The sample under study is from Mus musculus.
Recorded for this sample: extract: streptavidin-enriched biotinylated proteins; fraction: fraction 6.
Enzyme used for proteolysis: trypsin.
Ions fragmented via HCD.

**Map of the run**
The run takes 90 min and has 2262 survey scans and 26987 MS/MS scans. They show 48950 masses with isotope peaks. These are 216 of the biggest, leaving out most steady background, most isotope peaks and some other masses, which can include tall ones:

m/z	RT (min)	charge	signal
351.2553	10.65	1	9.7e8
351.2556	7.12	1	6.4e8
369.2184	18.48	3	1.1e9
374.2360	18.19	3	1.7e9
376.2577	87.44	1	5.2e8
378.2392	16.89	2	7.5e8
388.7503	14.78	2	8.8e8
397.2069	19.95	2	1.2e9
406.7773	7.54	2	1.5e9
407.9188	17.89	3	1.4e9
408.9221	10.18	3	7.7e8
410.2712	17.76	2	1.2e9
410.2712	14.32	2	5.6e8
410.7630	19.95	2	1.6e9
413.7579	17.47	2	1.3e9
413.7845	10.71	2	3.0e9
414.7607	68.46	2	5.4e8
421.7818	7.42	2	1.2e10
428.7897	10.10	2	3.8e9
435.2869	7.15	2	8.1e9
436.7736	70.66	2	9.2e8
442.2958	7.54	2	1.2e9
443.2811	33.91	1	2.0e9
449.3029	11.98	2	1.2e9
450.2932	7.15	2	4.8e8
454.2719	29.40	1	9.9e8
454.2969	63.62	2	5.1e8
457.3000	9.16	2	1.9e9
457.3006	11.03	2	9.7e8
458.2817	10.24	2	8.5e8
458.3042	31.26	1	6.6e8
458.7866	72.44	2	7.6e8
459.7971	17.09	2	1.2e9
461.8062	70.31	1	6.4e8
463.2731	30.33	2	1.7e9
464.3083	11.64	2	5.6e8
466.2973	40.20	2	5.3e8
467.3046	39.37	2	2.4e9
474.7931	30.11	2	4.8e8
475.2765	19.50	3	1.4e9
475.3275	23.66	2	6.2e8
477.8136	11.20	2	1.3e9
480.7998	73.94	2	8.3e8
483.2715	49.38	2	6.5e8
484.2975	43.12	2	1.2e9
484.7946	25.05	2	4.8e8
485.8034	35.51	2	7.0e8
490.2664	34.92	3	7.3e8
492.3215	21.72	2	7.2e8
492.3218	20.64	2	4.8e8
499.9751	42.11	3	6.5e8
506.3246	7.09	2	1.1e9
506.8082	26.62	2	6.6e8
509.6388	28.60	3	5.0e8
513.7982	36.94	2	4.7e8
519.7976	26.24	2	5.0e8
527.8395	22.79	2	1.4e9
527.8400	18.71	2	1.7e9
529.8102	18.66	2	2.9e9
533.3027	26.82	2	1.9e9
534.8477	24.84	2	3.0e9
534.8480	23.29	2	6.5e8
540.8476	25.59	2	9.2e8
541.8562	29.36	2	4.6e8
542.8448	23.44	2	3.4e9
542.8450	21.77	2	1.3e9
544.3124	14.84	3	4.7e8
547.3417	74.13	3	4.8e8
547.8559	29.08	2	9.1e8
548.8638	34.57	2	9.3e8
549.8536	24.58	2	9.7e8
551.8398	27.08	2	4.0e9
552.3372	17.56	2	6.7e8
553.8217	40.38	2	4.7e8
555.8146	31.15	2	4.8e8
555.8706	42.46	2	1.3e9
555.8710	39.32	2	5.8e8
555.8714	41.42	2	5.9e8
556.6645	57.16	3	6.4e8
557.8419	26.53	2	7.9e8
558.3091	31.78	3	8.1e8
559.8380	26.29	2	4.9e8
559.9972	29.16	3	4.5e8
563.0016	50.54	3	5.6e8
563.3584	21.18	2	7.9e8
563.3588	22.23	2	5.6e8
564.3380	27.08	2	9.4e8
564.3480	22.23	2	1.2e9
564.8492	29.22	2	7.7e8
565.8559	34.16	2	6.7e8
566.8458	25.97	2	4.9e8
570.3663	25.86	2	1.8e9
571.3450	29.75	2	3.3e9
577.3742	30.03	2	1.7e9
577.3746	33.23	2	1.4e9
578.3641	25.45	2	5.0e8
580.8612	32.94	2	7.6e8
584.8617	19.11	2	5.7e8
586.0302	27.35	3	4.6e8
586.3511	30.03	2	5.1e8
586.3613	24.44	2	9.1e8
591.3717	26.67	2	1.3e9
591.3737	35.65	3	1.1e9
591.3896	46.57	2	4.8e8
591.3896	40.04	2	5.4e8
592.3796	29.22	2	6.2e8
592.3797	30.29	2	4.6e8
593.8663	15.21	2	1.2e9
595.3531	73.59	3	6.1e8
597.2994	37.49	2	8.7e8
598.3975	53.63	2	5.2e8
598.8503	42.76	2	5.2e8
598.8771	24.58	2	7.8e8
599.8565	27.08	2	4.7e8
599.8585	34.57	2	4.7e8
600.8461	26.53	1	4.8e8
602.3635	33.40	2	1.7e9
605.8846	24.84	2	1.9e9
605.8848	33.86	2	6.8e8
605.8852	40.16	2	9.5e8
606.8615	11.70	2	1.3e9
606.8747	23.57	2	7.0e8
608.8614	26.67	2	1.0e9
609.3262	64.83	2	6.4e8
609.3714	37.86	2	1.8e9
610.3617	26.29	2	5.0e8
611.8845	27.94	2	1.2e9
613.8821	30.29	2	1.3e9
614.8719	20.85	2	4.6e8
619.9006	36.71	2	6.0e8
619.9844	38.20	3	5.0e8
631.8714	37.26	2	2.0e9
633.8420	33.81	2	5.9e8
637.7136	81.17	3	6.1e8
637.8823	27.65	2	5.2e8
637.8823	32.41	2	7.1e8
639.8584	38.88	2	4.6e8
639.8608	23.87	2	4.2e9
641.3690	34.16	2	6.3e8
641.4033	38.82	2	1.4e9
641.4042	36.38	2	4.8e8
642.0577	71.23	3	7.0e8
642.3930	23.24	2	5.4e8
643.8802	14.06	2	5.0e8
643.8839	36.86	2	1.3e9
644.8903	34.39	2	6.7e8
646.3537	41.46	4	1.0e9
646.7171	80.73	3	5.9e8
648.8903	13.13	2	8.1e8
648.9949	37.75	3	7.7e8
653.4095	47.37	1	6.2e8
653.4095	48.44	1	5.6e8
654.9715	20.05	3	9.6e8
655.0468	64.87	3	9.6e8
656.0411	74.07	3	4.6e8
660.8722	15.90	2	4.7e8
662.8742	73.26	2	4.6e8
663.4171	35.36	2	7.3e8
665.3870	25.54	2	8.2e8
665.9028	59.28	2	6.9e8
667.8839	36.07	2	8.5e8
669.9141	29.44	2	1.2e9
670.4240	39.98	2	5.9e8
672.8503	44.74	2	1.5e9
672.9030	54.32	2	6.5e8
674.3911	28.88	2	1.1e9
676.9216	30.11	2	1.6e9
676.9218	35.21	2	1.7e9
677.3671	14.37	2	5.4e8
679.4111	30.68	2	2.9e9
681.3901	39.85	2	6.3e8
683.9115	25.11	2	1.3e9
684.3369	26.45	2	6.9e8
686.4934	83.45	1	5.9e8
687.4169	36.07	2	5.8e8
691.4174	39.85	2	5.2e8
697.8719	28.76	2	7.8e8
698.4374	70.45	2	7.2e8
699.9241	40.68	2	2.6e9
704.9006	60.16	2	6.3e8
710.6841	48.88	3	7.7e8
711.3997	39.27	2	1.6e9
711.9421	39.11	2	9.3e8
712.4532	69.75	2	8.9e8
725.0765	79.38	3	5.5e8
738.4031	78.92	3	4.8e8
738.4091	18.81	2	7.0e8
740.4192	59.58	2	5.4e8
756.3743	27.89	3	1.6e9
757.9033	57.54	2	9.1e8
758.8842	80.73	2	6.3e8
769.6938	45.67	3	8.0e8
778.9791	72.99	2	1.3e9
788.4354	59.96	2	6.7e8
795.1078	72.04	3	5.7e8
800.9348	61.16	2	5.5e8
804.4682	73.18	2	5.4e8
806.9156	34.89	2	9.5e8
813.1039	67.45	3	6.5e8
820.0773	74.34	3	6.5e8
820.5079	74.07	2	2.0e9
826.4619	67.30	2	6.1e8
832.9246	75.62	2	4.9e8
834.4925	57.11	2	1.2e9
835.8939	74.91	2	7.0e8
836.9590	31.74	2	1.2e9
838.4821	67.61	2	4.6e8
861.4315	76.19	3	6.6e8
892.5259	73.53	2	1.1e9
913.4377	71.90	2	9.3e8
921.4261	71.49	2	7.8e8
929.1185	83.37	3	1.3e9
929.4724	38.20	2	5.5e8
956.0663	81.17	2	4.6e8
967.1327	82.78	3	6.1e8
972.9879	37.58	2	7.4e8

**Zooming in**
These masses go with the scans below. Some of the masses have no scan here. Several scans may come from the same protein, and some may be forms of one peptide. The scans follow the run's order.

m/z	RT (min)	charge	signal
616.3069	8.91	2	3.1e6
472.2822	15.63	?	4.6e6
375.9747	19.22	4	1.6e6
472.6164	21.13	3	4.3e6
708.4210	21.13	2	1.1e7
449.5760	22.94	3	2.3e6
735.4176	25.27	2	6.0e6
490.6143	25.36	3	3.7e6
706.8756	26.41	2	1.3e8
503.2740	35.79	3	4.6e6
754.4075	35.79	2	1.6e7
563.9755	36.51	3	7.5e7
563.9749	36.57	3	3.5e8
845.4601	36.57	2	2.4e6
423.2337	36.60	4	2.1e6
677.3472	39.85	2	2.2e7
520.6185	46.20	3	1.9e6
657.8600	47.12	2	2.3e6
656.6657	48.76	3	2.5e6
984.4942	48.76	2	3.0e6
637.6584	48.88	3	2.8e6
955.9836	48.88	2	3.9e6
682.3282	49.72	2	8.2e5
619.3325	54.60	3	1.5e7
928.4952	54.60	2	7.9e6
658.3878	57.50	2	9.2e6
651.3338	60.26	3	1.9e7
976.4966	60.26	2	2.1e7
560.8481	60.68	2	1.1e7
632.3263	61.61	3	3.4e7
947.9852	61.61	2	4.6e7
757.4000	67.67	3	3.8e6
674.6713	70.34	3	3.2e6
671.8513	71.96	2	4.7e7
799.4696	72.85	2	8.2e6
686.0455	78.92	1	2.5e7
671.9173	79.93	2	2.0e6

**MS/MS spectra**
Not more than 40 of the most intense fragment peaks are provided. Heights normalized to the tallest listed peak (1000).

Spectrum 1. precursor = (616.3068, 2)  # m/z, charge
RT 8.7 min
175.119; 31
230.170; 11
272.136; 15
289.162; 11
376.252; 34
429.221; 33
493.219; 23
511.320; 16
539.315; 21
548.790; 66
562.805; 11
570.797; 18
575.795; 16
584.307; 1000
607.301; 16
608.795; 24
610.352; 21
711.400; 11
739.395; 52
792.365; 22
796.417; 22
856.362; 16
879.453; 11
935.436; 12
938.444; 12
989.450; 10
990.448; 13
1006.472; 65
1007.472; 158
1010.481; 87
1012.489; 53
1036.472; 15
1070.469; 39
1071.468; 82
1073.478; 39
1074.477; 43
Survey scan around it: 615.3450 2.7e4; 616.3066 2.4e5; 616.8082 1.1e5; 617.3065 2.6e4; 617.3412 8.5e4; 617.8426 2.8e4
Peptide call: (+304.21)-AYAEGM(+15.99)NR - good, 90%
Source protein: Citrate synthase, mitochondrial (Cs, Q9CZU6)
Peak assignments: y1 = 175.12; y2 = 289.16; y4 = 493.22; y7 = 856.36; b1 = 376.25; b2 = 539.32; b3 = 610.35; b4 = 739.40; b5 = 796.42; y2-NH3 = 272.14; y4-CH4SO = 429.22; y7-CH4SO = 792.37; b6-CH4SO = 879.45; a2 = 511.32; a4 = 711.40; prec-CH4SO²⁺ = 584.31; prec-H2O²⁺ = 607.30

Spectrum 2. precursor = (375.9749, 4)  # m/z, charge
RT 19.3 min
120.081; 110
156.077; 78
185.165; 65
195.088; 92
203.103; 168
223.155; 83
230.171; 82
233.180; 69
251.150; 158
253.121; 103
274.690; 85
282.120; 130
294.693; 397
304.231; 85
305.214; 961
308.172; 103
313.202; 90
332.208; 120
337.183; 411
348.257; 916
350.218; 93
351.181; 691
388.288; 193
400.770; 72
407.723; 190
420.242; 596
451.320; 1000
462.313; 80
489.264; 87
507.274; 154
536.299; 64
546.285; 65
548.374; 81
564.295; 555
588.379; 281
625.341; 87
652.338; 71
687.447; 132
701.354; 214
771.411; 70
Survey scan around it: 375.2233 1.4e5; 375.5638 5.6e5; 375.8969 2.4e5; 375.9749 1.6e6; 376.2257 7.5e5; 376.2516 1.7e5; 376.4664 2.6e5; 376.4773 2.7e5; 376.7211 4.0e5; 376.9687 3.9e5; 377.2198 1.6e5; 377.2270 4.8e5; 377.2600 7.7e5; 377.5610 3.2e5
Peptide call: (+304.21)-DSGHLVHK(+304.21) - firm, 99%
Source protein: E3 ubiquitin-protein ligase HECTD1 (Hectd1, Q69ZR2)
Peak assignments: y1 = 451.32; y2 = 588.38; y2²⁺ = 294.69; y3 = 687.45; y4²⁺ = 400.77; y5³⁺ = 313.20; y6³⁺ = 332.21; b1 = 420.24; b2 = 507.27; b3 = 564.30; b4 = 701.35; b4²⁺ = 351.18; b5²⁺ = 407.72; b2-H2O = 489.26; b3-H2O = 546.29; a3 = 536.30; internal GH = 195.09; internal HL-CO = 223.16; internal HL = 251.15; internal SGH = 282.12; internal GHL = 308.17; internal HLV = 350.22; tag ion = 305.21

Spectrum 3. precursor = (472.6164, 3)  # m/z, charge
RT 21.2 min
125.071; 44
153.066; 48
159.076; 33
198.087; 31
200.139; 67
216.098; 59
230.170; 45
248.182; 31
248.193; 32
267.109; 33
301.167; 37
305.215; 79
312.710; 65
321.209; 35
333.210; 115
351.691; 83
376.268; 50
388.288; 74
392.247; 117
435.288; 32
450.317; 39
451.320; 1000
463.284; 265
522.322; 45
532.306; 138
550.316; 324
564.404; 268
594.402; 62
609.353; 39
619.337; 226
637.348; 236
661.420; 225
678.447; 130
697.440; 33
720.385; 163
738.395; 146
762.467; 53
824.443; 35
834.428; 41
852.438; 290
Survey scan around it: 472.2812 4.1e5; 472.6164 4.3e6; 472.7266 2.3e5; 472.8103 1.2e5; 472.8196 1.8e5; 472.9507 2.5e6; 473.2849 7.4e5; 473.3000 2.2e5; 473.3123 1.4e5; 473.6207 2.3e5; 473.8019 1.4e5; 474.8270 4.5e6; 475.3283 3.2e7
Peptide call: (+304.21)-SASSTNLK(+304.21) - firm, 99%
Source protein: Citrate synthase, mitochondrial (Cs, Q9CZU6)
Peak assignments: y1 = 451.32; y2 = 564.40; y3 = 678.45; b1 = 392.25; b2 = 463.28; b3 = 550.32; b4 = 637.35; b5 = 738.40; b6 = 852.44; y3-NH3 = 661.42; y4-NH3 = 762.47; b3-H2O = 532.31; b4-H2O = 619.34; b5-H2O = 720.39; b6-H2O = 834.43; a2 = 435.29; a3 = 522.32; a4 = 609.35; a6 = 824.44; internal AS = 159.08; internal TN-H2O = 198.09; internal TN = 216.10; tag ion = 305.22

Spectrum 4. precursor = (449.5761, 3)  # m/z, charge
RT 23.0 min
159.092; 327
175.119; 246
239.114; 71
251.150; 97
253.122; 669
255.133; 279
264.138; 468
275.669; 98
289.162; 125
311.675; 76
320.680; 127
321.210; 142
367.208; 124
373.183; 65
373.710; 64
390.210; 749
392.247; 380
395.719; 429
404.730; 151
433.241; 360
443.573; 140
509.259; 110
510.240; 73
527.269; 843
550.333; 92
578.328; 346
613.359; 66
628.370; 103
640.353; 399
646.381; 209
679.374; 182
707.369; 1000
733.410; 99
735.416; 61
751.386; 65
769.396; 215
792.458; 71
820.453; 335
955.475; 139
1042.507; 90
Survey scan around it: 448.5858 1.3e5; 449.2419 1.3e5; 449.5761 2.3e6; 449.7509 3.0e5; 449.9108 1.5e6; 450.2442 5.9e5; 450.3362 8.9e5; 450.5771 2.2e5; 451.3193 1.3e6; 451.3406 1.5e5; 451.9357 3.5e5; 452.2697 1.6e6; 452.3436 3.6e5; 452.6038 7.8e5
Peptide call: (+304.21)-SWELHTNR - firm, 99%
Source protein: E3 ubiquitin-protein ligase HECTD1 (Hectd1, Q69ZR2)
Peak assignments: y1 = 175.12; y2 = 289.16; y3 = 390.21; y4 = 527.27; y4²⁺ = 264.14; y5 = 640.35; y5²⁺ = 320.68; y6 = 769.40; y7 = 955.48; b1 = 392.25; b2 = 578.33; b3 = 707.37; b4 = 820.45; y3-NH3 = 373.18; y4-H2O = 509.26; y4-NH3 = 510.24; y4-H2O²⁺ = 255.13; y5-H2O²⁺ = 311.68; y6-H2O = 751.39; a2 = 550.33; a3 = 679.37; a4 = 792.46; prec-H2O³⁺ = 443.57; internal HT = 239.11; internal LH = 251.15; W immonium = 159.09

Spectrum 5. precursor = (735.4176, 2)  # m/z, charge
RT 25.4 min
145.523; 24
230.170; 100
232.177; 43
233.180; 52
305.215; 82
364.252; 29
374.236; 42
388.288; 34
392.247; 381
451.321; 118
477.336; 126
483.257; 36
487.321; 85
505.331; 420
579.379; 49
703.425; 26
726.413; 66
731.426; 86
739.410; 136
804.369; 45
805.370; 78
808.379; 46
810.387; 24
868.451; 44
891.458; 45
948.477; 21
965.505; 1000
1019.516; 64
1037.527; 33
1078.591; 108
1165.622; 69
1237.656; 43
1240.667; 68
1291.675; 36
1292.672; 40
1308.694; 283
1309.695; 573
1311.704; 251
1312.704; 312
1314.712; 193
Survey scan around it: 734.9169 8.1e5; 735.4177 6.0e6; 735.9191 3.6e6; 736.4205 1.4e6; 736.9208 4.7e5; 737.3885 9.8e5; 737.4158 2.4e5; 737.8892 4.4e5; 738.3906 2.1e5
Peptide call: (+304.21)-SIPEC(+57.02)QK(+304.21) - firm, 99%
Source protein: Citrate synthase, mitochondrial (Cs, Q9CZU6)
Peak assignments: y1 = 451.32; y2 = 579.38; y3 = 739.41; y4 = 868.45; y5 = 965.51; y5²⁺ = 483.26; y6 = 1078.59; b1 = 392.25; b2 = 505.33; b4 = 731.43; b5 = 891.46; b6 = 1019.52; y5-NH3 = 948.48; b2-H2O = 487.32; a1 = 364.25; a2 = 477.34; prec-H2O²⁺ = 726.41; tag ion = 305.22

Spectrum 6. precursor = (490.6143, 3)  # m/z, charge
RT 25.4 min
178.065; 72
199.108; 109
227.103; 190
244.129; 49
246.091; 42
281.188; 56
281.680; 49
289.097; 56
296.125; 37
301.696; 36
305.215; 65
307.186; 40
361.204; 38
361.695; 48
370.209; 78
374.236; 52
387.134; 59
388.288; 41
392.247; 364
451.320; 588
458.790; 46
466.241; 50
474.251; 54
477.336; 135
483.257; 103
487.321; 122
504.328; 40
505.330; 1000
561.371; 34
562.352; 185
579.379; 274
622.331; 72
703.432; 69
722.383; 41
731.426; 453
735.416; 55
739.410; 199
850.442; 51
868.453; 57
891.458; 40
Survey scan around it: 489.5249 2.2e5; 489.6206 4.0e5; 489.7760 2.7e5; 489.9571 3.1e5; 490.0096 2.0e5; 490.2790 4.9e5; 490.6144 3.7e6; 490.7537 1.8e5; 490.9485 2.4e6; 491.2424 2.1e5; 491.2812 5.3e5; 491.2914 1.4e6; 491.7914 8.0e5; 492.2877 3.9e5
The same neutral mass as scan 5, in a different charge state and at about the same time. Shared peaks include that scan's b2, b4, b5, y1, y2, y3, y4 and y5²⁺.
Peptide call: (+304.21)-SIPEC(+57.02)QK(+304.21) - firm, 99%
Source protein: Citrate synthase, mitochondrial (Cs, Q9CZU6)
Peak assignments: y1 = 451.32; y2 = 579.38; y3 = 739.41; y3²⁺ = 370.21; y4 = 868.45; y5²⁺ = 483.26; b1 = 392.25; b2 = 505.33; b4 = 731.43; b5 = 891.46; y2-H2O = 561.37; y2-NH3 = 562.35; y2-NH3²⁺ = 281.68; y3-NH3 = 722.38; y3-NH3²⁺ = 361.70; y4-H2O = 850.44; y5-H2O²⁺ = 474.25; b2-H2O = 487.32; a2 = 477.34; a4 = 703.43; prec²⁺ = 735.42; internal PE-CO = 199.11; internal PE = 227.10; internal C(+57.02)Q = 289.10; internal PEC(+57.02) = 387.13; tag ion = 305.22

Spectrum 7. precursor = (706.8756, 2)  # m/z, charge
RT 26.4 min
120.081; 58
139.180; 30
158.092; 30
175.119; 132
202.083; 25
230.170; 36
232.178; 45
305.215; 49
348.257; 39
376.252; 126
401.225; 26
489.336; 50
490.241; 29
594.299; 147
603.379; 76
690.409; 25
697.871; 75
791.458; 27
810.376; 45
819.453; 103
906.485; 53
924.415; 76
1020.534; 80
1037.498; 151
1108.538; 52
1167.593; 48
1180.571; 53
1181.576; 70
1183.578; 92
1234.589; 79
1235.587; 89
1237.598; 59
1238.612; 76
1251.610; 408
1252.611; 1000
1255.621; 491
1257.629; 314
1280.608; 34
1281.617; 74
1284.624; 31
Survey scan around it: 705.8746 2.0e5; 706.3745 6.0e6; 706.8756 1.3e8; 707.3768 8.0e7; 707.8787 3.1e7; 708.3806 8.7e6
Peptide call: (+304.21)-ALNSESNFAR - firm, 99%
Source protein: Citrate synthase, mitochondrial (Cs, Q9CZU6)
Peak assignments: y1 = 175.12; y5 = 594.30; y7 = 810.38; y8 = 924.42; y9 = 1037.50; b1 = 376.25; b2 = 489.34; b3 = 603.38; b4 = 690.41; b5 = 819.45; b6 = 906.49; b7 = 1020.53; b8 = 1167.59; y1-NH3 = 158.09; y4-NH3 = 490.24; a1 = 348.26; a5 = 791.46; prec-H2O²⁺ = 697.87; F immonium = 120.08; tag ion = 305.22

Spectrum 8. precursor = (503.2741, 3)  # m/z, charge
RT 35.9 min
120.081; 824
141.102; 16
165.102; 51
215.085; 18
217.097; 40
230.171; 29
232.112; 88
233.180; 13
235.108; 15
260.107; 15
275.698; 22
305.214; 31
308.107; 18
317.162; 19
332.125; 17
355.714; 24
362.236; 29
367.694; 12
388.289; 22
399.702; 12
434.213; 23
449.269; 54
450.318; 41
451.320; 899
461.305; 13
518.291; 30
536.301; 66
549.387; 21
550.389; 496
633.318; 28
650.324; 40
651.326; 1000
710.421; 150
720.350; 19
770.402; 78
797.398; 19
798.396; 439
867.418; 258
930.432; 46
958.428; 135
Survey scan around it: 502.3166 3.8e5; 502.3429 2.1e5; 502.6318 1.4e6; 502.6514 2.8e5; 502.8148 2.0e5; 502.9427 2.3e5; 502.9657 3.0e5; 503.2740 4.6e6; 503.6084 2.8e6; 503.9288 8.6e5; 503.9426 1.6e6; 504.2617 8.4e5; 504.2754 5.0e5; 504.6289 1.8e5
Peptide call: (+304.21)-GSSDFC(+57.02)VK(+304.21) - firm, 99%
Source protein: Putative adenosylhomocysteinase 3 (Ahcyl2, Q68FL4)
Peak assignments: y1 = 451.32; y2 = 550.39; y2²⁺ = 275.70; y3 = 710.42; y3²⁺ = 355.71; b1 = 362.24; b2 = 449.27; b3 = 536.30; b4 = 651.33; b5 = 798.40; b6 = 958.43; b3-H2O = 518.29; b4-H2O = 633.32; a5 = 770.40; a6 = 930.43; internal C(+57.02)V-CO = 232.11; internal C(+57.02)V = 260.11; internal FC(+57.02) = 308.11; F immonium = 120.08; tag ion = 305.21

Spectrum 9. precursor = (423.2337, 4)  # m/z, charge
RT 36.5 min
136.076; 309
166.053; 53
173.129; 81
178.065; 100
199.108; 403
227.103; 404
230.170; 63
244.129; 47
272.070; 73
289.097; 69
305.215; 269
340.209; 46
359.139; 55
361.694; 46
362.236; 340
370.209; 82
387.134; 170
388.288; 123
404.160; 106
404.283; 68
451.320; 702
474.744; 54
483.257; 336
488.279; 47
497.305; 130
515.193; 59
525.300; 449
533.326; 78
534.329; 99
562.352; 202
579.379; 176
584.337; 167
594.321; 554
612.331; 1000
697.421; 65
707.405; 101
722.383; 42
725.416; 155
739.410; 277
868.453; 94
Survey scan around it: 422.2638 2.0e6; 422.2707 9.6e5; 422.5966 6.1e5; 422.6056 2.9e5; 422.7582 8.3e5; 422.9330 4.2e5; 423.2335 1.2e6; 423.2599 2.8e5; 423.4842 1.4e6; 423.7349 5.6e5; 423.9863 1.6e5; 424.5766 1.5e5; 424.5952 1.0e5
Compared with scan 6, the neutral mass is about 220.08 Da heavier. The peaks in common include that scan's y1, y2, y3, y3²⁺, y4 and y5²⁺. Moved by the same mass: that scan's b1 to 612.33 (b3 here), b2 to 725.42 (b4 here).
Peptide call: (+304.21)-GYSIPEC(+57.02)QK(+304.21) - firm, 99%
Source protein: Citrate synthase, mitochondrial (Cs, Q9CZU6)
Peak assignments: y1 = 451.32; y2 = 579.38; y3 = 739.41; y3²⁺ = 370.21; y4 = 868.45; y5²⁺ = 483.26; b1 = 362.24; b2 = 525.30; b3 = 612.33; b4 = 725.42; y2-NH3 = 562.35; y3-NH3 = 722.38; y3-NH3²⁺ = 361.69; y5-NH3²⁺ = 474.74; b3-H2O = 594.32; b4-H2O = 707.41; a2 = 497.31; a3 = 584.34; a4 = 697.42; internal PE-CO = 199.11; internal PE = 227.10; internal C(+57.02)Q = 289.10; internal PEC(+57.02) = 387.13; internal PEC(+57.02)Q = 515.19; Y immonium = 136.08; tag ion = 305.22

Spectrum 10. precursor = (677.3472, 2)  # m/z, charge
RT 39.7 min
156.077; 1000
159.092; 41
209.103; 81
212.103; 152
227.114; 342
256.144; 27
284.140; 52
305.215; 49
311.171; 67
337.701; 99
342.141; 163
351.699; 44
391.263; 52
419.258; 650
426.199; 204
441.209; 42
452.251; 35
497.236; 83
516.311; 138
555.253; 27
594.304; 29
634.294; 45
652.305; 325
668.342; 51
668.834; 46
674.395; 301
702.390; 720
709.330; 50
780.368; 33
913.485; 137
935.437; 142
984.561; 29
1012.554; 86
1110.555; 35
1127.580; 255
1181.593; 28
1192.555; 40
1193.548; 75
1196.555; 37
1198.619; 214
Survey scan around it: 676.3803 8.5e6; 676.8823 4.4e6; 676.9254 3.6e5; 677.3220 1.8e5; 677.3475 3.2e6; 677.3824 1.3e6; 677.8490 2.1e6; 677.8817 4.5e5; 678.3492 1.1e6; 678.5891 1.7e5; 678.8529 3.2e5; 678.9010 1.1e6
Peptide call: (+304.21)-NPWPNVDAH - firm, 99%
Source protein: Citrate synthase, mitochondrial (Cs, Q9CZU6)
Peak assignments: y1 = 156.08; y2 = 227.11; y3 = 342.14; y4 = 441.21; y5 = 555.25; y6 = 652.31; y8 = 935.44; b1 = 419.26; b2 = 516.31; b3 = 702.39; b5 = 913.49; b6 = 1012.55; b7 = 1127.58; b8 = 1198.62; y2-H2O = 209.10; y4-H2O²⁺ = 212.10; y6-H2O = 634.29; b7-NH3 = 1110.56; b8-NH3 = 1181.59; a1 = 391.26; a3 = 674.40; a6 = 984.56; prec-H2O²⁺ = 668.34; prec-NH3²⁺ = 668.83; internal PW-CO = 256.14; internal PW = 284.14; internal PNV = 311.17; internal PNVD = 426.20; internal PNVDA = 497.24; internal PWPNV = 594.30; internal PWPNVD = 709.33; W immonium = 159.09; tag ion = 305.22

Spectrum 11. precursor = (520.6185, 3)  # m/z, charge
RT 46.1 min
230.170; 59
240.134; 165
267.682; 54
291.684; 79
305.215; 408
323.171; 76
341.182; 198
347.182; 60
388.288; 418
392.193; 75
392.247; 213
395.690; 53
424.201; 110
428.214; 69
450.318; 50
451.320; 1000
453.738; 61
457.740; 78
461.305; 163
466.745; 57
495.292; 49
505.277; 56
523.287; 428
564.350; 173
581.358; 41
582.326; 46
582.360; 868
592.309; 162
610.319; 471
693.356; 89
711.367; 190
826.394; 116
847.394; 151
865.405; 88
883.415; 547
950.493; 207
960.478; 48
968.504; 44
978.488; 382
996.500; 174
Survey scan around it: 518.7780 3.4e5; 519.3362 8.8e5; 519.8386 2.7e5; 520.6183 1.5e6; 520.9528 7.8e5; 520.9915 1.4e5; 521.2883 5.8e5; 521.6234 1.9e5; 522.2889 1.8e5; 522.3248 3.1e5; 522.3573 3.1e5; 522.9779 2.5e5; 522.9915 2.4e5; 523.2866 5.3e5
Peptide call: unknown

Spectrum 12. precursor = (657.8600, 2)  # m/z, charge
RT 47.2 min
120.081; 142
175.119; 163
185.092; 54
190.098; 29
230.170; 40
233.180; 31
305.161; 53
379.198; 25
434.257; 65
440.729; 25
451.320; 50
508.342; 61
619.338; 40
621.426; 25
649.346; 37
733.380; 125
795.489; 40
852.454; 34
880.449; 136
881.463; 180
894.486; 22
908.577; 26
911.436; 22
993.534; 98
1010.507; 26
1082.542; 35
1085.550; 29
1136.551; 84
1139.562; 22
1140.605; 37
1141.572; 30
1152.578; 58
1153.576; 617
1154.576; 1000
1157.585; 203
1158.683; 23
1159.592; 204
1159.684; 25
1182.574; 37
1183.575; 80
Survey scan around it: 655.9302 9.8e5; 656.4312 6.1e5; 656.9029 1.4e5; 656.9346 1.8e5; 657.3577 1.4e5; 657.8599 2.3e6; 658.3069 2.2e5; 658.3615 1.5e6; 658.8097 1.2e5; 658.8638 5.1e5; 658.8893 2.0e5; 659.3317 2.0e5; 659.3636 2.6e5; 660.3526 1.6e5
Peptide call: (+304.21)-EGQNFIFR - firm, 99%
Source protein: E3 ubiquitin-protein ligase HECTD1 (Hectd1, Q69ZR2)
Peak assignments: y1 = 175.12; y7 = 881.46; b1 = 434.26; b3 = 619.34; b4 = 733.38; b5 = 880.45; b6 = 993.53; b7 = 1140.61; y2-NH3 = 305.16; a5 = 852.45; prec-NH3²⁺ = 649.35; F immonium = 120.08

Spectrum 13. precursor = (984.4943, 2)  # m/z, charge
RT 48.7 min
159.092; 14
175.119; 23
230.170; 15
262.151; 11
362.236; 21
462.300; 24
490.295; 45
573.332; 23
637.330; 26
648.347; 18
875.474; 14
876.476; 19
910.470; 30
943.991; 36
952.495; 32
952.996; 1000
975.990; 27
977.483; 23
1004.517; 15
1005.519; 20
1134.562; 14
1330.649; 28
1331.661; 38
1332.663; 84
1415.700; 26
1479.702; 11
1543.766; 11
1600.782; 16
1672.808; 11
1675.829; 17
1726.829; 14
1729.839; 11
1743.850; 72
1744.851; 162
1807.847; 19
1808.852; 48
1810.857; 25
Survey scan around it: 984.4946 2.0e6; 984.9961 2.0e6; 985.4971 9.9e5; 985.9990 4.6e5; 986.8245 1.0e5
Peptide call: (+304.21)-GQM(+15.99)PTEEQVSWLSR - good, 90%
Source protein: Citrate synthase, mitochondrial (Cs, Q9CZU6)
Peak assignments: y1 = 175.12; y2 = 262.15; y5 = 648.35; y7 = 875.47; y8 = 1004.52; y11 = 1331.66; b1 = 362.24; b2 = 490.30; b3 = 637.33; b3-CH4SO = 573.33; a2 = 462.30; prec-CH4SO²⁺ = 952.50; prec-NH3²⁺ = 975.99; W immonium = 159.09

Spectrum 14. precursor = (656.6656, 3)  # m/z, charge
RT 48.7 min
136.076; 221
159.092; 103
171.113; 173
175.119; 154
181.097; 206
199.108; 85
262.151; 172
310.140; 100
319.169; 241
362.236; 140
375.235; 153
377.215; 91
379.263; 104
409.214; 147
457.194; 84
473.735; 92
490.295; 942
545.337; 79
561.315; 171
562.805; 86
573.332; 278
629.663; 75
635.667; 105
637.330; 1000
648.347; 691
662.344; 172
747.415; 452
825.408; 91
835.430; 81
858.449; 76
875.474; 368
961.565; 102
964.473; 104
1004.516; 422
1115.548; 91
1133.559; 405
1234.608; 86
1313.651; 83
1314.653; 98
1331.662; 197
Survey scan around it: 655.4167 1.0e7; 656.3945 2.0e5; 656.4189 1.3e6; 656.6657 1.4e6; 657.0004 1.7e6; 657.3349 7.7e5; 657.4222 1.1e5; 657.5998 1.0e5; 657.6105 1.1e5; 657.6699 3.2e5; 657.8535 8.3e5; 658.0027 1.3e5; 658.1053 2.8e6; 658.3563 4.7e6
The same neutral mass as scan 13, at another charge and at about the same time. The peaks in common include scan 13's b2, b3, y1, y2, y5, y7, y8 and y11.
Peptide call: (+304.21)-GQM(+15.99)PTEEQVSWLSR - firm, 99%
Source protein: Citrate synthase, mitochondrial (Cs, Q9CZU6)
Peak assignments: y1 = 175.12; y2 = 262.15; y3 = 375.24; y4 = 561.32; y5 = 648.35; y6 = 747.42; y7 = 875.47; y8 = 1004.52; y9 = 1133.56; y10 = 1234.61; y11 = 1331.66; b1 = 362.24; b2 = 490.30; b3 = 637.33; b5 = 835.43; b6 = 964.47; y7-NH3 = 858.45; y9-H2O = 1115.55; y11-H2O = 1313.65; b3-CH4SO = 573.33; internal PT-CO = 171.11; internal PT-H2O = 181.10; internal PT = 199.11; internal PTEE = 457.19; W immonium = 159.09; y11-H2O M+1 = 1314.65

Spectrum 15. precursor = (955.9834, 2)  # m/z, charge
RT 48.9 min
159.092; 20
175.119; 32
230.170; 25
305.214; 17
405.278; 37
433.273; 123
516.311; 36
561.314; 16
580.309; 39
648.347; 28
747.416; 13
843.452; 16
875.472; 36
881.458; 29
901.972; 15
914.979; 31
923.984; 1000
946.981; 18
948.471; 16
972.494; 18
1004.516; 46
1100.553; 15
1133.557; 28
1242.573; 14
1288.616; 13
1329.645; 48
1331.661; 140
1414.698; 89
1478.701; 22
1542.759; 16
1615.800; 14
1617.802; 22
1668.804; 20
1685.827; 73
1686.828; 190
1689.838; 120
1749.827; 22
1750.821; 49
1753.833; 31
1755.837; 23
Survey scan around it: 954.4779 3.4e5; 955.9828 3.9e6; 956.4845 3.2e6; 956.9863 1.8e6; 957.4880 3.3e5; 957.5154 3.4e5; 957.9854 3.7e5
Compared with scan 13, the neutral mass is about 57.02 Da lighter. Recurring here: that scan's y1, y5, y7, y8 and y11. Moved by the same mass: scan 13's b2 to 433.27 (b1 here), b3 to 580.31 (b2 here).
Peptide call: (+304.21)-QM(+15.99)PTEEQVSWLSR - firm, 99%
Source protein: Citrate synthase, mitochondrial (Cs, Q9CZU6)
Peak assignments: y1 = 175.12; y4 = 561.31; y5 = 648.35; y6 = 747.42; y7 = 875.47; y8 = 1004.52; y9 = 1133.56; y11 = 1331.66; y12 = 1478.70; b1 = 433.27; b2 = 580.31; y12-CH4SO = 1414.70; b2-CH4SO = 516.31; b5-CH4SO = 843.45; b6-CH4SO = 972.49; b7-CH4SO = 1100.55; a1 = 405.28; prec-CH4SO²⁺ = 923.98; prec-H2O²⁺ = 946.98; W immonium = 159.09; tag ion = 305.21

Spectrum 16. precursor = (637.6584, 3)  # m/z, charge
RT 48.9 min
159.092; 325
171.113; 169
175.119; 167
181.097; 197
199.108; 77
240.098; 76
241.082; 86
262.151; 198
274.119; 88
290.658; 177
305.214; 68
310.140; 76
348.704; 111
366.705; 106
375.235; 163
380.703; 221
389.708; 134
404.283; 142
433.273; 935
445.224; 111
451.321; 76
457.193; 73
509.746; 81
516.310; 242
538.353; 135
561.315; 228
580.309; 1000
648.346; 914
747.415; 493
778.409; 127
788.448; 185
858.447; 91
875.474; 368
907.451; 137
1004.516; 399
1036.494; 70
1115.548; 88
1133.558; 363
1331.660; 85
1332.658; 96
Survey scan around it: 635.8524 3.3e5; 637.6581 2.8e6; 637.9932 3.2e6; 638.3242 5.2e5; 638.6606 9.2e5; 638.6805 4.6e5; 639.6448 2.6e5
Same neutral mass as scan 15, in a different charge state and at about the same time. Shared peaks include that scan's y1, y4, y5, y6, y7, y8, y9 and y11.
Peptide call: (+304.21)-QM(+15.99)PTEEQVSWLSR - firm, 99%
Source protein: Citrate synthase, mitochondrial (Cs, Q9CZU6)
Peak assignments: y1 = 175.12; y2 = 262.15; y3 = 375.24; y4 = 561.32; y5 = 648.35; y6 = 747.42; y7 = 875.47; y8 = 1004.52; y9 = 1133.56; y11 = 1331.66; b1 = 433.27; b2 = 580.31; b4 = 778.41; b5 = 907.45; b6 = 1036.49; y7-NH3 = 858.45; y9-H2O = 1115.55; b2-CH4SO = 516.31; internal PT-CO = 171.11; internal PT-H2O = 181.10; internal PT = 199.11; internal SW = 274.12; internal PTEE = 457.19; W immonium = 159.09; tag ion = 305.21; y11 M+1 = 1332.66

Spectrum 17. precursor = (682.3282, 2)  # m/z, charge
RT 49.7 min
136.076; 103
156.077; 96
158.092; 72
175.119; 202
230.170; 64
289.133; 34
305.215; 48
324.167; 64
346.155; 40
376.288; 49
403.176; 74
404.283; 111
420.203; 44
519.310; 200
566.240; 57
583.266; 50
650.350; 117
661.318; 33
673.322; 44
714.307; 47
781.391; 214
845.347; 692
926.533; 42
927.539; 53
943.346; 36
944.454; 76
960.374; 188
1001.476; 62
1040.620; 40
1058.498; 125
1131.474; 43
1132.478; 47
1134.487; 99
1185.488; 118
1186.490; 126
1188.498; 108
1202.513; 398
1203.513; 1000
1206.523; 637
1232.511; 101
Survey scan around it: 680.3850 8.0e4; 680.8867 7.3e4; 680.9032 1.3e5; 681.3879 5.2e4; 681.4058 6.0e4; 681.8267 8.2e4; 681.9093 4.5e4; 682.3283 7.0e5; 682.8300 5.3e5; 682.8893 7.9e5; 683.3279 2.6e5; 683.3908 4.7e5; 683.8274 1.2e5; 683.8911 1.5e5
Peptide call: (+304.21)-VDMMYGGMR - firm, 99%
Source protein: Citrate synthase, mitochondrial (Cs, Q9CZU6)
Peak assignments: y1 = 175.12; y4 = 420.20; y5 = 583.27; y6 = 714.31; y7 = 845.35; y8 = 960.37; b1 = 404.28; b2 = 519.31; b3 = 650.35; b4 = 781.39; b5 = 944.45; b6 = 1001.48; b7 = 1058.50; y1-NH3 = 158.09; y2-NH3 = 289.13; y3-NH3 = 346.16; y4-NH3 = 403.18; y5-NH3 = 566.24; y8-NH3 = 943.35; a1 = 376.29; prec-H2O²⁺ = 673.32; Y immonium = 136.08; tag ion = 305.22

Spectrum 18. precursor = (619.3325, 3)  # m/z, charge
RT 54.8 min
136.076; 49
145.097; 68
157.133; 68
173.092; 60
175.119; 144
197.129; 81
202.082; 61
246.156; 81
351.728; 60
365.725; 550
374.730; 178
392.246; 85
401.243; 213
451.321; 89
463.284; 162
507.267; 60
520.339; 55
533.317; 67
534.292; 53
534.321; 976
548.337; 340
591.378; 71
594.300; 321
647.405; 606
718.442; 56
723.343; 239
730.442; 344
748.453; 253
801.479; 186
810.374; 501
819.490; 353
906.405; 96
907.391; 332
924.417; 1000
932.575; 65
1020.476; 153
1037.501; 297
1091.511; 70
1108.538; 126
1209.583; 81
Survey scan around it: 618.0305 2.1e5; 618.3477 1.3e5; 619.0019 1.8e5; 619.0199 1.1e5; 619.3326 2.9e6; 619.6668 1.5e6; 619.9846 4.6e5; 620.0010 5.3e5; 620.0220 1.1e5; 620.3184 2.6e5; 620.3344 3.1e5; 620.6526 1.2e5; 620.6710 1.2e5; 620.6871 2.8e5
Relative to scan 7, this peptide measures about 443.24 Da heavier. Shared peaks include that scan's y1, y5, y7, y8 and y9. Moved by the same mass: that scan's b1 to 819.49 (b6 here), b2 to 932.58 (b7 here).
Peptide call: (+304.21)-SAAITALNSESNFAR - firm, 99%
Source protein: Citrate synthase, mitochondrial (Cs, Q9CZU6)
Peak assignments: y1 = 175.12; y2 = 246.16; y4 = 507.27; y5 = 594.30; y6 = 723.34; y7 = 810.37; y8 = 924.42; y9 = 1037.50; y10 = 1108.54; y11 = 1209.58; b1 = 392.25; b2 = 463.28; b3 = 534.32; b4 = 647.41; b5 = 748.45; b6 = 819.49; b7 = 932.58; y8-H2O = 906.41; y8-NH3 = 907.39; y9-NH3 = 1020.48; y10-NH3 = 1091.51; b5-H2O = 730.44; b6-H2O = 801.48; internal TA-CO = 145.10; internal TA = 173.09; internal NS = 202.08

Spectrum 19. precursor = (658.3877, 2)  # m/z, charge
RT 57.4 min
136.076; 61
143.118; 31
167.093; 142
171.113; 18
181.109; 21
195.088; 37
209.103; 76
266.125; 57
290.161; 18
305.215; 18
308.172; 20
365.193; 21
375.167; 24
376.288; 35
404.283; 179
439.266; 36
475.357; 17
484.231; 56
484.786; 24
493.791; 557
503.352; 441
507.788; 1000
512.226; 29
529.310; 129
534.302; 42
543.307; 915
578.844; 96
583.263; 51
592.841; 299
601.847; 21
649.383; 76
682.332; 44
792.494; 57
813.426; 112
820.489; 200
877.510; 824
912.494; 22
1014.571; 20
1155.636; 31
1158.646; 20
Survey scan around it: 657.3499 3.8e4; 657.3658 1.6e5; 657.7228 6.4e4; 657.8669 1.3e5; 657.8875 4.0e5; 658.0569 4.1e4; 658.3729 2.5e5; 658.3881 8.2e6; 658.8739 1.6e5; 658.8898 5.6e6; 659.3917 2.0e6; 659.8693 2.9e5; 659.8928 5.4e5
Peptide call: (+304.21)-VVPGYGHAVL - firm, 99%
Source protein: Citrate synthase, mitochondrial (Cs, Q9CZU6)
Peak assignments: y4 = 439.27; y8 = 813.43; y9 = 912.49; b1 = 404.28; b2 = 503.35; b5 = 820.49; b6 = 877.51; b7 = 1014.57; b7²⁺ = 507.79; b8²⁺ = 543.31; b9²⁺ = 592.84; b8-H2O²⁺ = 534.30; a1 = 376.29; a2 = 475.36; a5 = 792.49; prec-H2O²⁺ = 649.38; internal AV-CO = 143.12; internal GH-CO = 167.09; internal AV = 171.11; internal HA-CO = 181.11; internal GH = 195.09; internal HA = 209.10; internal GHA = 266.13; internal HAV = 308.17; internal GHAV = 365.19; internal PGYG = 375.17; internal PGYGH = 512.23; internal PGYGHA = 583.26; Y immonium = 136.08; tag ion = 305.22

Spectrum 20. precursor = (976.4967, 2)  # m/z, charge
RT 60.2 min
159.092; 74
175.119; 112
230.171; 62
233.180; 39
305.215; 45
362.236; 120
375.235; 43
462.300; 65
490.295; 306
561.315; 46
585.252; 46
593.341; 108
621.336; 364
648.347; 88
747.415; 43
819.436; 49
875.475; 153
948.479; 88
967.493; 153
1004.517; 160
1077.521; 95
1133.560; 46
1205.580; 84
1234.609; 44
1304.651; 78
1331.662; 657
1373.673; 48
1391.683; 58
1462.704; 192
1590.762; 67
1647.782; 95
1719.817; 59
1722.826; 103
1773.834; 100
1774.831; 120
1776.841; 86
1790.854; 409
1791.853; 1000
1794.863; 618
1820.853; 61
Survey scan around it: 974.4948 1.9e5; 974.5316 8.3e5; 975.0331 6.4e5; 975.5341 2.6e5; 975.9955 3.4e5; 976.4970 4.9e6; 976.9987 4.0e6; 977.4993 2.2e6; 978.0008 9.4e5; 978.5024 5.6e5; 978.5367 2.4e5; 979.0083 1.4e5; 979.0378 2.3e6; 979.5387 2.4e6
Relative to scan 13, the neutral mass is about 16.00 Da lighter. The peaks in common include that scan's b1, b2, y1, y5, y7, y8 and y11. Moved by the same mass: scan 13's b3 to 621.34.
Peptide call: (+304.21)-GQMPTEEQVSWLSR - firm, 99%
Source protein: Citrate synthase, mitochondrial (Cs, Q9CZU6)
Peak assignments: y1 = 175.12; y3 = 375.24; y4 = 561.32; y5 = 648.35; y6 = 747.42; y7 = 875.48; y8 = 1004.52; y9 = 1133.56; y10 = 1234.61; y11 = 1331.66; y12 = 1462.70; y13 = 1590.76; b1 = 362.24; b2 = 490.30; b3 = 621.34; b5 = 819.44; b6 = 948.48; b7 = 1077.52; b8 = 1205.58; b9 = 1304.65; b10 = 1391.68; b10-H2O = 1373.67; a2 = 462.30; a3 = 593.34; prec-H2O²⁺ = 967.49; internal PTEEQ = 585.25; W immonium = 159.09; tag ion = 305.22

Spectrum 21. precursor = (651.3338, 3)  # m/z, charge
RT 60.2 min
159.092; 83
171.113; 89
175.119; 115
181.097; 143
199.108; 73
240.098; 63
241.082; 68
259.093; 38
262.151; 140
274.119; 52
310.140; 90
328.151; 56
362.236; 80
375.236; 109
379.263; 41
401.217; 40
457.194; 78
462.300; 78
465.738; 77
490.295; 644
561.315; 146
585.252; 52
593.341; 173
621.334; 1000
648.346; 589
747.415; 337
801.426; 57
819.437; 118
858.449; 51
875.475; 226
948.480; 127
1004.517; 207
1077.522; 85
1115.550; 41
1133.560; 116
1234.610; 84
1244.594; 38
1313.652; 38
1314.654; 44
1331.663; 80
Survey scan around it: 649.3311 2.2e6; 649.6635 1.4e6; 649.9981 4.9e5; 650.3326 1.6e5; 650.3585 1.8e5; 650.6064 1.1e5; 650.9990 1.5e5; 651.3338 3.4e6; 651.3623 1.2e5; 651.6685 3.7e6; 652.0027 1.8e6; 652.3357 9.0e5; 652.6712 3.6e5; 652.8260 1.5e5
The same neutral mass as scan 20, at another charge and at about the same time. The peaks in common include that scan's y4, y5, y6, y7, y8, y9, y10 and y11.
Peptide call: (+304.21)-GQMPTEEQVSWLSR - firm, 99%
Source protein: Citrate synthase, mitochondrial (Cs, Q9CZU6)
Peak assignments: y1 = 175.12; y2 = 262.15; y3 = 375.24; y4 = 561.32; y5 = 648.35; y6 = 747.42; y7 = 875.48; y8 = 1004.52; y9 = 1133.56; y10 = 1234.61; y11 = 1331.66; b1 = 362.24; b2 = 490.30; b3 = 621.33; b5 = 819.44; b6 = 948.48; b7 = 1077.52; y7-NH3 = 858.45; y9-H2O = 1115.55; y11-H2O = 1313.65; b5-H2O = 801.43; a2 = 462.30; a3 = 593.34; internal PT-CO = 171.11; internal PT-H2O = 181.10; internal PT = 199.11; internal EE-H2O = 241.08; internal EE = 259.09; internal SW = 274.12; internal PTE-H2O = 310.14; internal PTE = 328.15; internal PTEE = 457.19; internal PTEEQ = 585.25; W immonium = 159.09; y11-H2O M+1 = 1314.65

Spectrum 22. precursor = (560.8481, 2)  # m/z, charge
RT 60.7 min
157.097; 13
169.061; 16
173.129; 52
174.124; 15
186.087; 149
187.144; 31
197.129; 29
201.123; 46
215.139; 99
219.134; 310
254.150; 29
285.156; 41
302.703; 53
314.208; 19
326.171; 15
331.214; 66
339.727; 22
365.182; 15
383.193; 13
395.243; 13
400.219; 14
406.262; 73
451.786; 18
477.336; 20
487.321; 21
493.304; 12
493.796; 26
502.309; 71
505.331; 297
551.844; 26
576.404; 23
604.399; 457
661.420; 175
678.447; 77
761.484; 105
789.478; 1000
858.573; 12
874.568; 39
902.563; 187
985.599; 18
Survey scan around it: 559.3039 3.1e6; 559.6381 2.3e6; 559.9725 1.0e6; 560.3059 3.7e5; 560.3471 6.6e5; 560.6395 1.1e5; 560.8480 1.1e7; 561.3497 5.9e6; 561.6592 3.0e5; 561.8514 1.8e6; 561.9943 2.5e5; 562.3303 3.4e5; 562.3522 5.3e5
Peptide call: (+304.21)-TVVGQITV - firm, 99%
Source protein: Citrate synthase, mitochondrial (Cs, Q9CZU6)
Peak assignments: y2 = 219.13; b1 = 406.26; b2 = 505.33; b3 = 604.40; b4 = 661.42; b5 = 789.48; b6 = 902.56; y2-H2O = 201.12; y3-H2O = 314.21; b2-H2O = 487.32; b7-H2O = 985.60; a2 = 477.34; a3 = 576.40; a5 = 761.48; a6 = 874.57; prec-H2O²⁺ = 551.84; internal VG = 157.10; internal GQ = 186.09; internal IT-CO = 187.14; internal IT-H2O = 197.13; internal IT = 215.14; internal VGQ = 285.16; internal GQIT = 400.22

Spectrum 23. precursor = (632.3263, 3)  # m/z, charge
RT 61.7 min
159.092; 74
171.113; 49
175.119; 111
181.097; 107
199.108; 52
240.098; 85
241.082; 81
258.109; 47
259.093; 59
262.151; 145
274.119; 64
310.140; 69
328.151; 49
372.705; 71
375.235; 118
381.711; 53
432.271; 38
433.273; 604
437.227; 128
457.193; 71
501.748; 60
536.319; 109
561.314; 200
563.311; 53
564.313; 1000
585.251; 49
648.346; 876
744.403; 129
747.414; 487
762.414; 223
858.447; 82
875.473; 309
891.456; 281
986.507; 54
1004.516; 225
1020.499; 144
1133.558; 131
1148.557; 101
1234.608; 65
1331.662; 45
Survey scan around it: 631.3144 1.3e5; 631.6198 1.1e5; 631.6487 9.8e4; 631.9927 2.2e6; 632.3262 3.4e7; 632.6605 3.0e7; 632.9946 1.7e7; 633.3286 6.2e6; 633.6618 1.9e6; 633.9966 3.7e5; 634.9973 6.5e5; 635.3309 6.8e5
Compared with scan 15, this peptide measures about 16.00 Da lighter. Shared peaks include that scan's y1, y4, y5, y6, y7, y8, y9 and y11. Shifted by that mass: scan 15's b2 to 564.31.
Peptide call: (+304.21)-QMPTEEQVSWLSR - firm, 99%
Source protein: Citrate synthase, mitochondrial (Cs, Q9CZU6)
Peak assignments: y1 = 175.12; y2 = 262.15; y3 = 375.24; y4 = 561.31; y5 = 648.35; y6 = 747.41; y7 = 875.47; y8 = 1004.52; y9 = 1133.56; y10 = 1234.61; y11 = 1331.66; b1 = 433.27; b2 = 564.31; b4 = 762.41; b5 = 891.46; b6 = 1020.50; b7 = 1148.56; y7-NH3 = 858.45; y8-H2O = 986.51; b4-H2O = 744.40; a2 = 536.32; internal PT-CO = 171.11; internal PT-H2O = 181.10; internal PT = 199.11; internal EQ-H2O = 240.10; internal EE-H2O = 241.08; internal EQ = 258.11; internal EE = 259.09; internal SW = 274.12; internal PTE-H2O = 310.14; internal PTE = 328.15; internal PTEE = 457.19; internal PTEEQ = 585.25; W immonium = 159.09

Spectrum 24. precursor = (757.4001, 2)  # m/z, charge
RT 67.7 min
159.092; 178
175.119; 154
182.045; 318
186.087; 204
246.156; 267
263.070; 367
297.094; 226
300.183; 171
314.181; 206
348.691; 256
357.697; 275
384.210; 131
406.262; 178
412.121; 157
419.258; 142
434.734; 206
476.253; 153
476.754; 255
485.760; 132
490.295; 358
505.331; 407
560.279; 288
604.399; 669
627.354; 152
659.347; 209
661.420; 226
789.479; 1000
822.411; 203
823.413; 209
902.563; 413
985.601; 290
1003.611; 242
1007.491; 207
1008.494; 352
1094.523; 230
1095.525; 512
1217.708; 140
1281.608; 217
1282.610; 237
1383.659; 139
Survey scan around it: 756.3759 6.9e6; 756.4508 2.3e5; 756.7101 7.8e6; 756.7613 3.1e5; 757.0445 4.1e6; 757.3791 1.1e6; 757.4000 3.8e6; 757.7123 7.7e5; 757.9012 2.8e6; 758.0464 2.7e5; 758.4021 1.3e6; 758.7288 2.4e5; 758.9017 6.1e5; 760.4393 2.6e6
Compared with scan 22, this peptide measures about 393.10 Da heavier. Recurring here: scan 22's b1, b2, b3, b4, b5 and b6.
Peptide call: (+304.21)-TVVGQITVDM(+15.99)M - good, 90%; or (+304.21)-TVVGQITVDMM(+15.99) - speculative, 10%
Too few site-determining ions to place the modification firmly.
Source protein: Citrate synthase, mitochondrial (Cs, Q9CZU6)
Peak assignments (first sequence): y2 = 297.09; y3 = 412.12; b1 = 406.26; b2 = 505.33; b3 = 604.40; b4 = 661.42; b5 = 789.48; b6 = 902.56; b7 = 1003.61; b9 = 1217.71; b7-H2O = 985.60

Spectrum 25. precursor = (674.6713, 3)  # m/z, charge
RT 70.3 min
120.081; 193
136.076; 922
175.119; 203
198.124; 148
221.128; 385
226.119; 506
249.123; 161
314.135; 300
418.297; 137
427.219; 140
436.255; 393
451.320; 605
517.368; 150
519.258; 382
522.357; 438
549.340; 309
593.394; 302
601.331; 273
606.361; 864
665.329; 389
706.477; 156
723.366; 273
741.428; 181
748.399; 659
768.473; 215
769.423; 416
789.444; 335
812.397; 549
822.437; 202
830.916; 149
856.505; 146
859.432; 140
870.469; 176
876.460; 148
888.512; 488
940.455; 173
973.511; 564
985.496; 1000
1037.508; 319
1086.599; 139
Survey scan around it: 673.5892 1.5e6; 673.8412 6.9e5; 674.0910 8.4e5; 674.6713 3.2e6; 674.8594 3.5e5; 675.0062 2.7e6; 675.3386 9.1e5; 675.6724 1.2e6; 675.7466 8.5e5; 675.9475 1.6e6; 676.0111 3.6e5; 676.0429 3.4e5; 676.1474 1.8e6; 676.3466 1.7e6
Peptide call: (+304.21)-MLGYTDPQFTELM(+15.99)R - firm, 99%
Source protein: Citrate synthase, mitochondrial (Cs, Q9CZU6)
Peak assignments: y1 = 175.12; y5 = 665.33; y6 = 812.40; y7 = 940.46; y8 = 1037.51; y8²⁺ = 519.26; b1 = 436.26; b2 = 549.34; b3 = 606.36; b4 = 769.42; b5 = 870.47; b6 = 985.50; y5-CH4SO = 601.33; y6-CH4SO = 748.40; y7-CH4SO = 876.46; y8-CH4SO = 973.51; a4 = 741.43; internal PQ-CO = 198.12; internal FT-CO = 221.13; internal PQ = 226.12; internal FT = 249.12; internal TDP = 314.14; F immonium = 120.08; Y immonium = 136.08

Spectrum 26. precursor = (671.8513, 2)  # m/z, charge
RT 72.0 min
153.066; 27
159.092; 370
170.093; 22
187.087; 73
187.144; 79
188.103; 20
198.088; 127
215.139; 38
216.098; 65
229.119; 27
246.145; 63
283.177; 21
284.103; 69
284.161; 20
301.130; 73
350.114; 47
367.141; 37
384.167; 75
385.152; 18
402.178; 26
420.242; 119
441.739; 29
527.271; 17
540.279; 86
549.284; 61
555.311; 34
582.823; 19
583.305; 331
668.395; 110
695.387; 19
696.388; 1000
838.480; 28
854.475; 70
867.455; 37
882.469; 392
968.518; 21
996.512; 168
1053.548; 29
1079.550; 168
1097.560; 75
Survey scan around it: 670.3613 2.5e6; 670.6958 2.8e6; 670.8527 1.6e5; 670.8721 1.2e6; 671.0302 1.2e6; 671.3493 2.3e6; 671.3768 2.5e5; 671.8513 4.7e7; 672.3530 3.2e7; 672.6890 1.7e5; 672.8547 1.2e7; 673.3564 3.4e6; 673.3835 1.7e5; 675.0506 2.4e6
Peptide call: (+304.21)-DYIWNTLN - firm, 99%
Source protein: Citrate synthase, mitochondrial (Cs, Q9CZU6)
Peak assignments: y2 = 246.15; b1 = 420.24; b2 = 583.31; b3 = 696.39; b4 = 882.47; b5 = 996.51; b6 = 1097.56; y2-NH3 = 229.12; b6-H2O = 1079.55; a2 = 555.31; a3 = 668.40; a4 = 854.48; a5 = 968.52; internal TL-CO = 187.14; internal NT-CO = 188.10; internal NT-H2O = 198.09; internal TL = 215.14; internal NT = 216.10; internal WN = 301.13; internal WNT-H2O = 384.17; internal WNT = 402.18; W immonium = 159.09

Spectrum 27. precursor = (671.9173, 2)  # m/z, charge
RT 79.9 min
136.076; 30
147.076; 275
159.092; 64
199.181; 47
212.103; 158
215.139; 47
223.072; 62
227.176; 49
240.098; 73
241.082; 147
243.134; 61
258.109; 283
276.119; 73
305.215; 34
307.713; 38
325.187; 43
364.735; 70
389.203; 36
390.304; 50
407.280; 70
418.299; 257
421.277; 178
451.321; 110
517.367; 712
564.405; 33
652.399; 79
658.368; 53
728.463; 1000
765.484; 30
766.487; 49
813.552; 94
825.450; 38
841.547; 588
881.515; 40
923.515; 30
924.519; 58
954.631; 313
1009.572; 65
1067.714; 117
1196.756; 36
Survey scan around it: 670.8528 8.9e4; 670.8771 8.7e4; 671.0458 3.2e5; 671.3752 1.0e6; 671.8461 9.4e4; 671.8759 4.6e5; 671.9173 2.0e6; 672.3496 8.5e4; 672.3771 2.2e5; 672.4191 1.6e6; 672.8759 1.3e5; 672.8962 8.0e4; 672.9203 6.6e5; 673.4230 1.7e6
Peptide call: (+304.21)-IVPNILLEQ - firm, 99%
Source protein: Citrate synthase, mitochondrial (Cs, Q9CZU6)
Peak assignments: y1 = 147.08; y2 = 276.12; y3 = 389.20; b1 = 418.30; b2 = 517.37; b4 = 728.46; b5 = 841.55; b6 = 954.63; b7 = 1067.71; b8 = 1196.76; y2-H2O = 258.11; a1 = 390.30; a5 = 813.55; internal IL-CO = 199.18; internal PN = 212.10; internal LE-CO = 215.14; internal IL = 227.18; internal LE = 243.13; internal PNI = 325.19; tag ion = 305.22

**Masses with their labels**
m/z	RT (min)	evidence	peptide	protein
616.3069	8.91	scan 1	(+304.21)-AYAEGM(+15.99)NR	Cs
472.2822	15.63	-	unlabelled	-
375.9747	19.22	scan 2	(+304.21)-DSGHLVHK(+304.21)	Hectd1
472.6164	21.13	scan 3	(+304.21)-SASSTNLK(+304.21)	Cs
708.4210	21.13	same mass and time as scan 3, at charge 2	(+304.21)-SASSTNLK(+304.21)	Cs
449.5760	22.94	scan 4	(+304.21)-SWELHTNR	Hectd1
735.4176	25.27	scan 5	(+304.21)-SIPEC(+57.02)QK(+304.21)	Cs
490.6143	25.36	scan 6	(+304.21)-SIPEC(+57.02)QK(+304.21)	Cs
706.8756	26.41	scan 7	(+304.21)-ALNSESNFAR	Cs
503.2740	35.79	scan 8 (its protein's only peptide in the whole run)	(+304.21)-GSSDFC(+57.02)VK(+304.21)	Ahcyl2 (rests on one peptide)
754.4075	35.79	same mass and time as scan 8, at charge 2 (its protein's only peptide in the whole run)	(+304.21)-GSSDFC(+57.02)VK(+304.21)	Ahcyl2 (rests on one peptide)
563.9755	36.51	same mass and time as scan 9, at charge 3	(+304.21)-GYSIPEC(+57.02)QK(+304.21)	Cs
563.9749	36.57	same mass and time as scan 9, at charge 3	(+304.21)-GYSIPEC(+57.02)QK(+304.21)	Cs
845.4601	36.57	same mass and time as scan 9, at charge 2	(+304.21)-GYSIPEC(+57.02)QK(+304.21)	Cs
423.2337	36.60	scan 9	(+304.21)-GYSIPEC(+57.02)QK(+304.21)	Cs
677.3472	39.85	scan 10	(+304.21)-NPWPNVDAH	Cs
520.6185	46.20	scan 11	unlabelled	-
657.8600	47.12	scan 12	(+304.21)-EGQNFIFR	Hectd1
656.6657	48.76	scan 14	(+304.21)-GQM(+15.99)PTEEQVSWLSR	Cs
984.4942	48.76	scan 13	(+304.21)-GQM(+15.99)PTEEQVSWLSR	Cs
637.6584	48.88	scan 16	(+304.21)-QM(+15.99)PTEEQVSWLSR	Cs
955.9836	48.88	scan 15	(+304.21)-QM(+15.99)PTEEQVSWLSR	Cs
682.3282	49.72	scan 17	(+304.21)-VDMMYGGMR	Cs
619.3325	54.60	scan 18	(+304.21)-SAAITALNSESNFAR	Cs
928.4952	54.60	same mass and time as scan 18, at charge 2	(+304.21)-SAAITALNSESNFAR	Cs
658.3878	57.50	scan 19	(+304.21)-VVPGYGHAVL	Cs
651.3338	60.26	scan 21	(+304.21)-GQMPTEEQVSWLSR	Cs
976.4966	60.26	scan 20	(+304.21)-GQMPTEEQVSWLSR	Cs
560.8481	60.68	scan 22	(+304.21)-TVVGQITV	Cs
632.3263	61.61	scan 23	(+304.21)-QMPTEEQVSWLSR	Cs
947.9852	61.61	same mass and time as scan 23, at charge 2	(+304.21)-QMPTEEQVSWLSR	Cs
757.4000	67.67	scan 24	(+304.21)-TVVGQITVDM(+15.99)M (site uncertain)	Cs
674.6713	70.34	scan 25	(+304.21)-MLGYTDPQFTELM(+15.99)R	Cs
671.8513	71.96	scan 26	(+304.21)-DYIWNTLN	Cs
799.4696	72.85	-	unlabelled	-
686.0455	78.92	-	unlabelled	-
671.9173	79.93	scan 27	(+304.21)-IVPNILLEQ	Cs

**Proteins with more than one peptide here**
- Scans 1, 3, 5, 6, 7, 9, 10, 13, 14, 15, 16, 17, 18, 19, 20, 21, 22, 23, 24, 25, 26 and 27: 16 peptides of Citrate synthase, mitochondrial (Cs, Q9CZU6). These scans cover residues 27-34, 58-73, 95-103, 126-139, 169-191, 243-256, 330-337, 341-350, 383-391 and 396-404 of its 464 residues.
- Scans 2, 4 and 12: 3 peptides of E3 ubiquitin-protein ligase HECTD1 (Hectd1, Q69ZR2). These scans cover residues 153-160, 870-877 and 1064-1071 of its 2618 residues.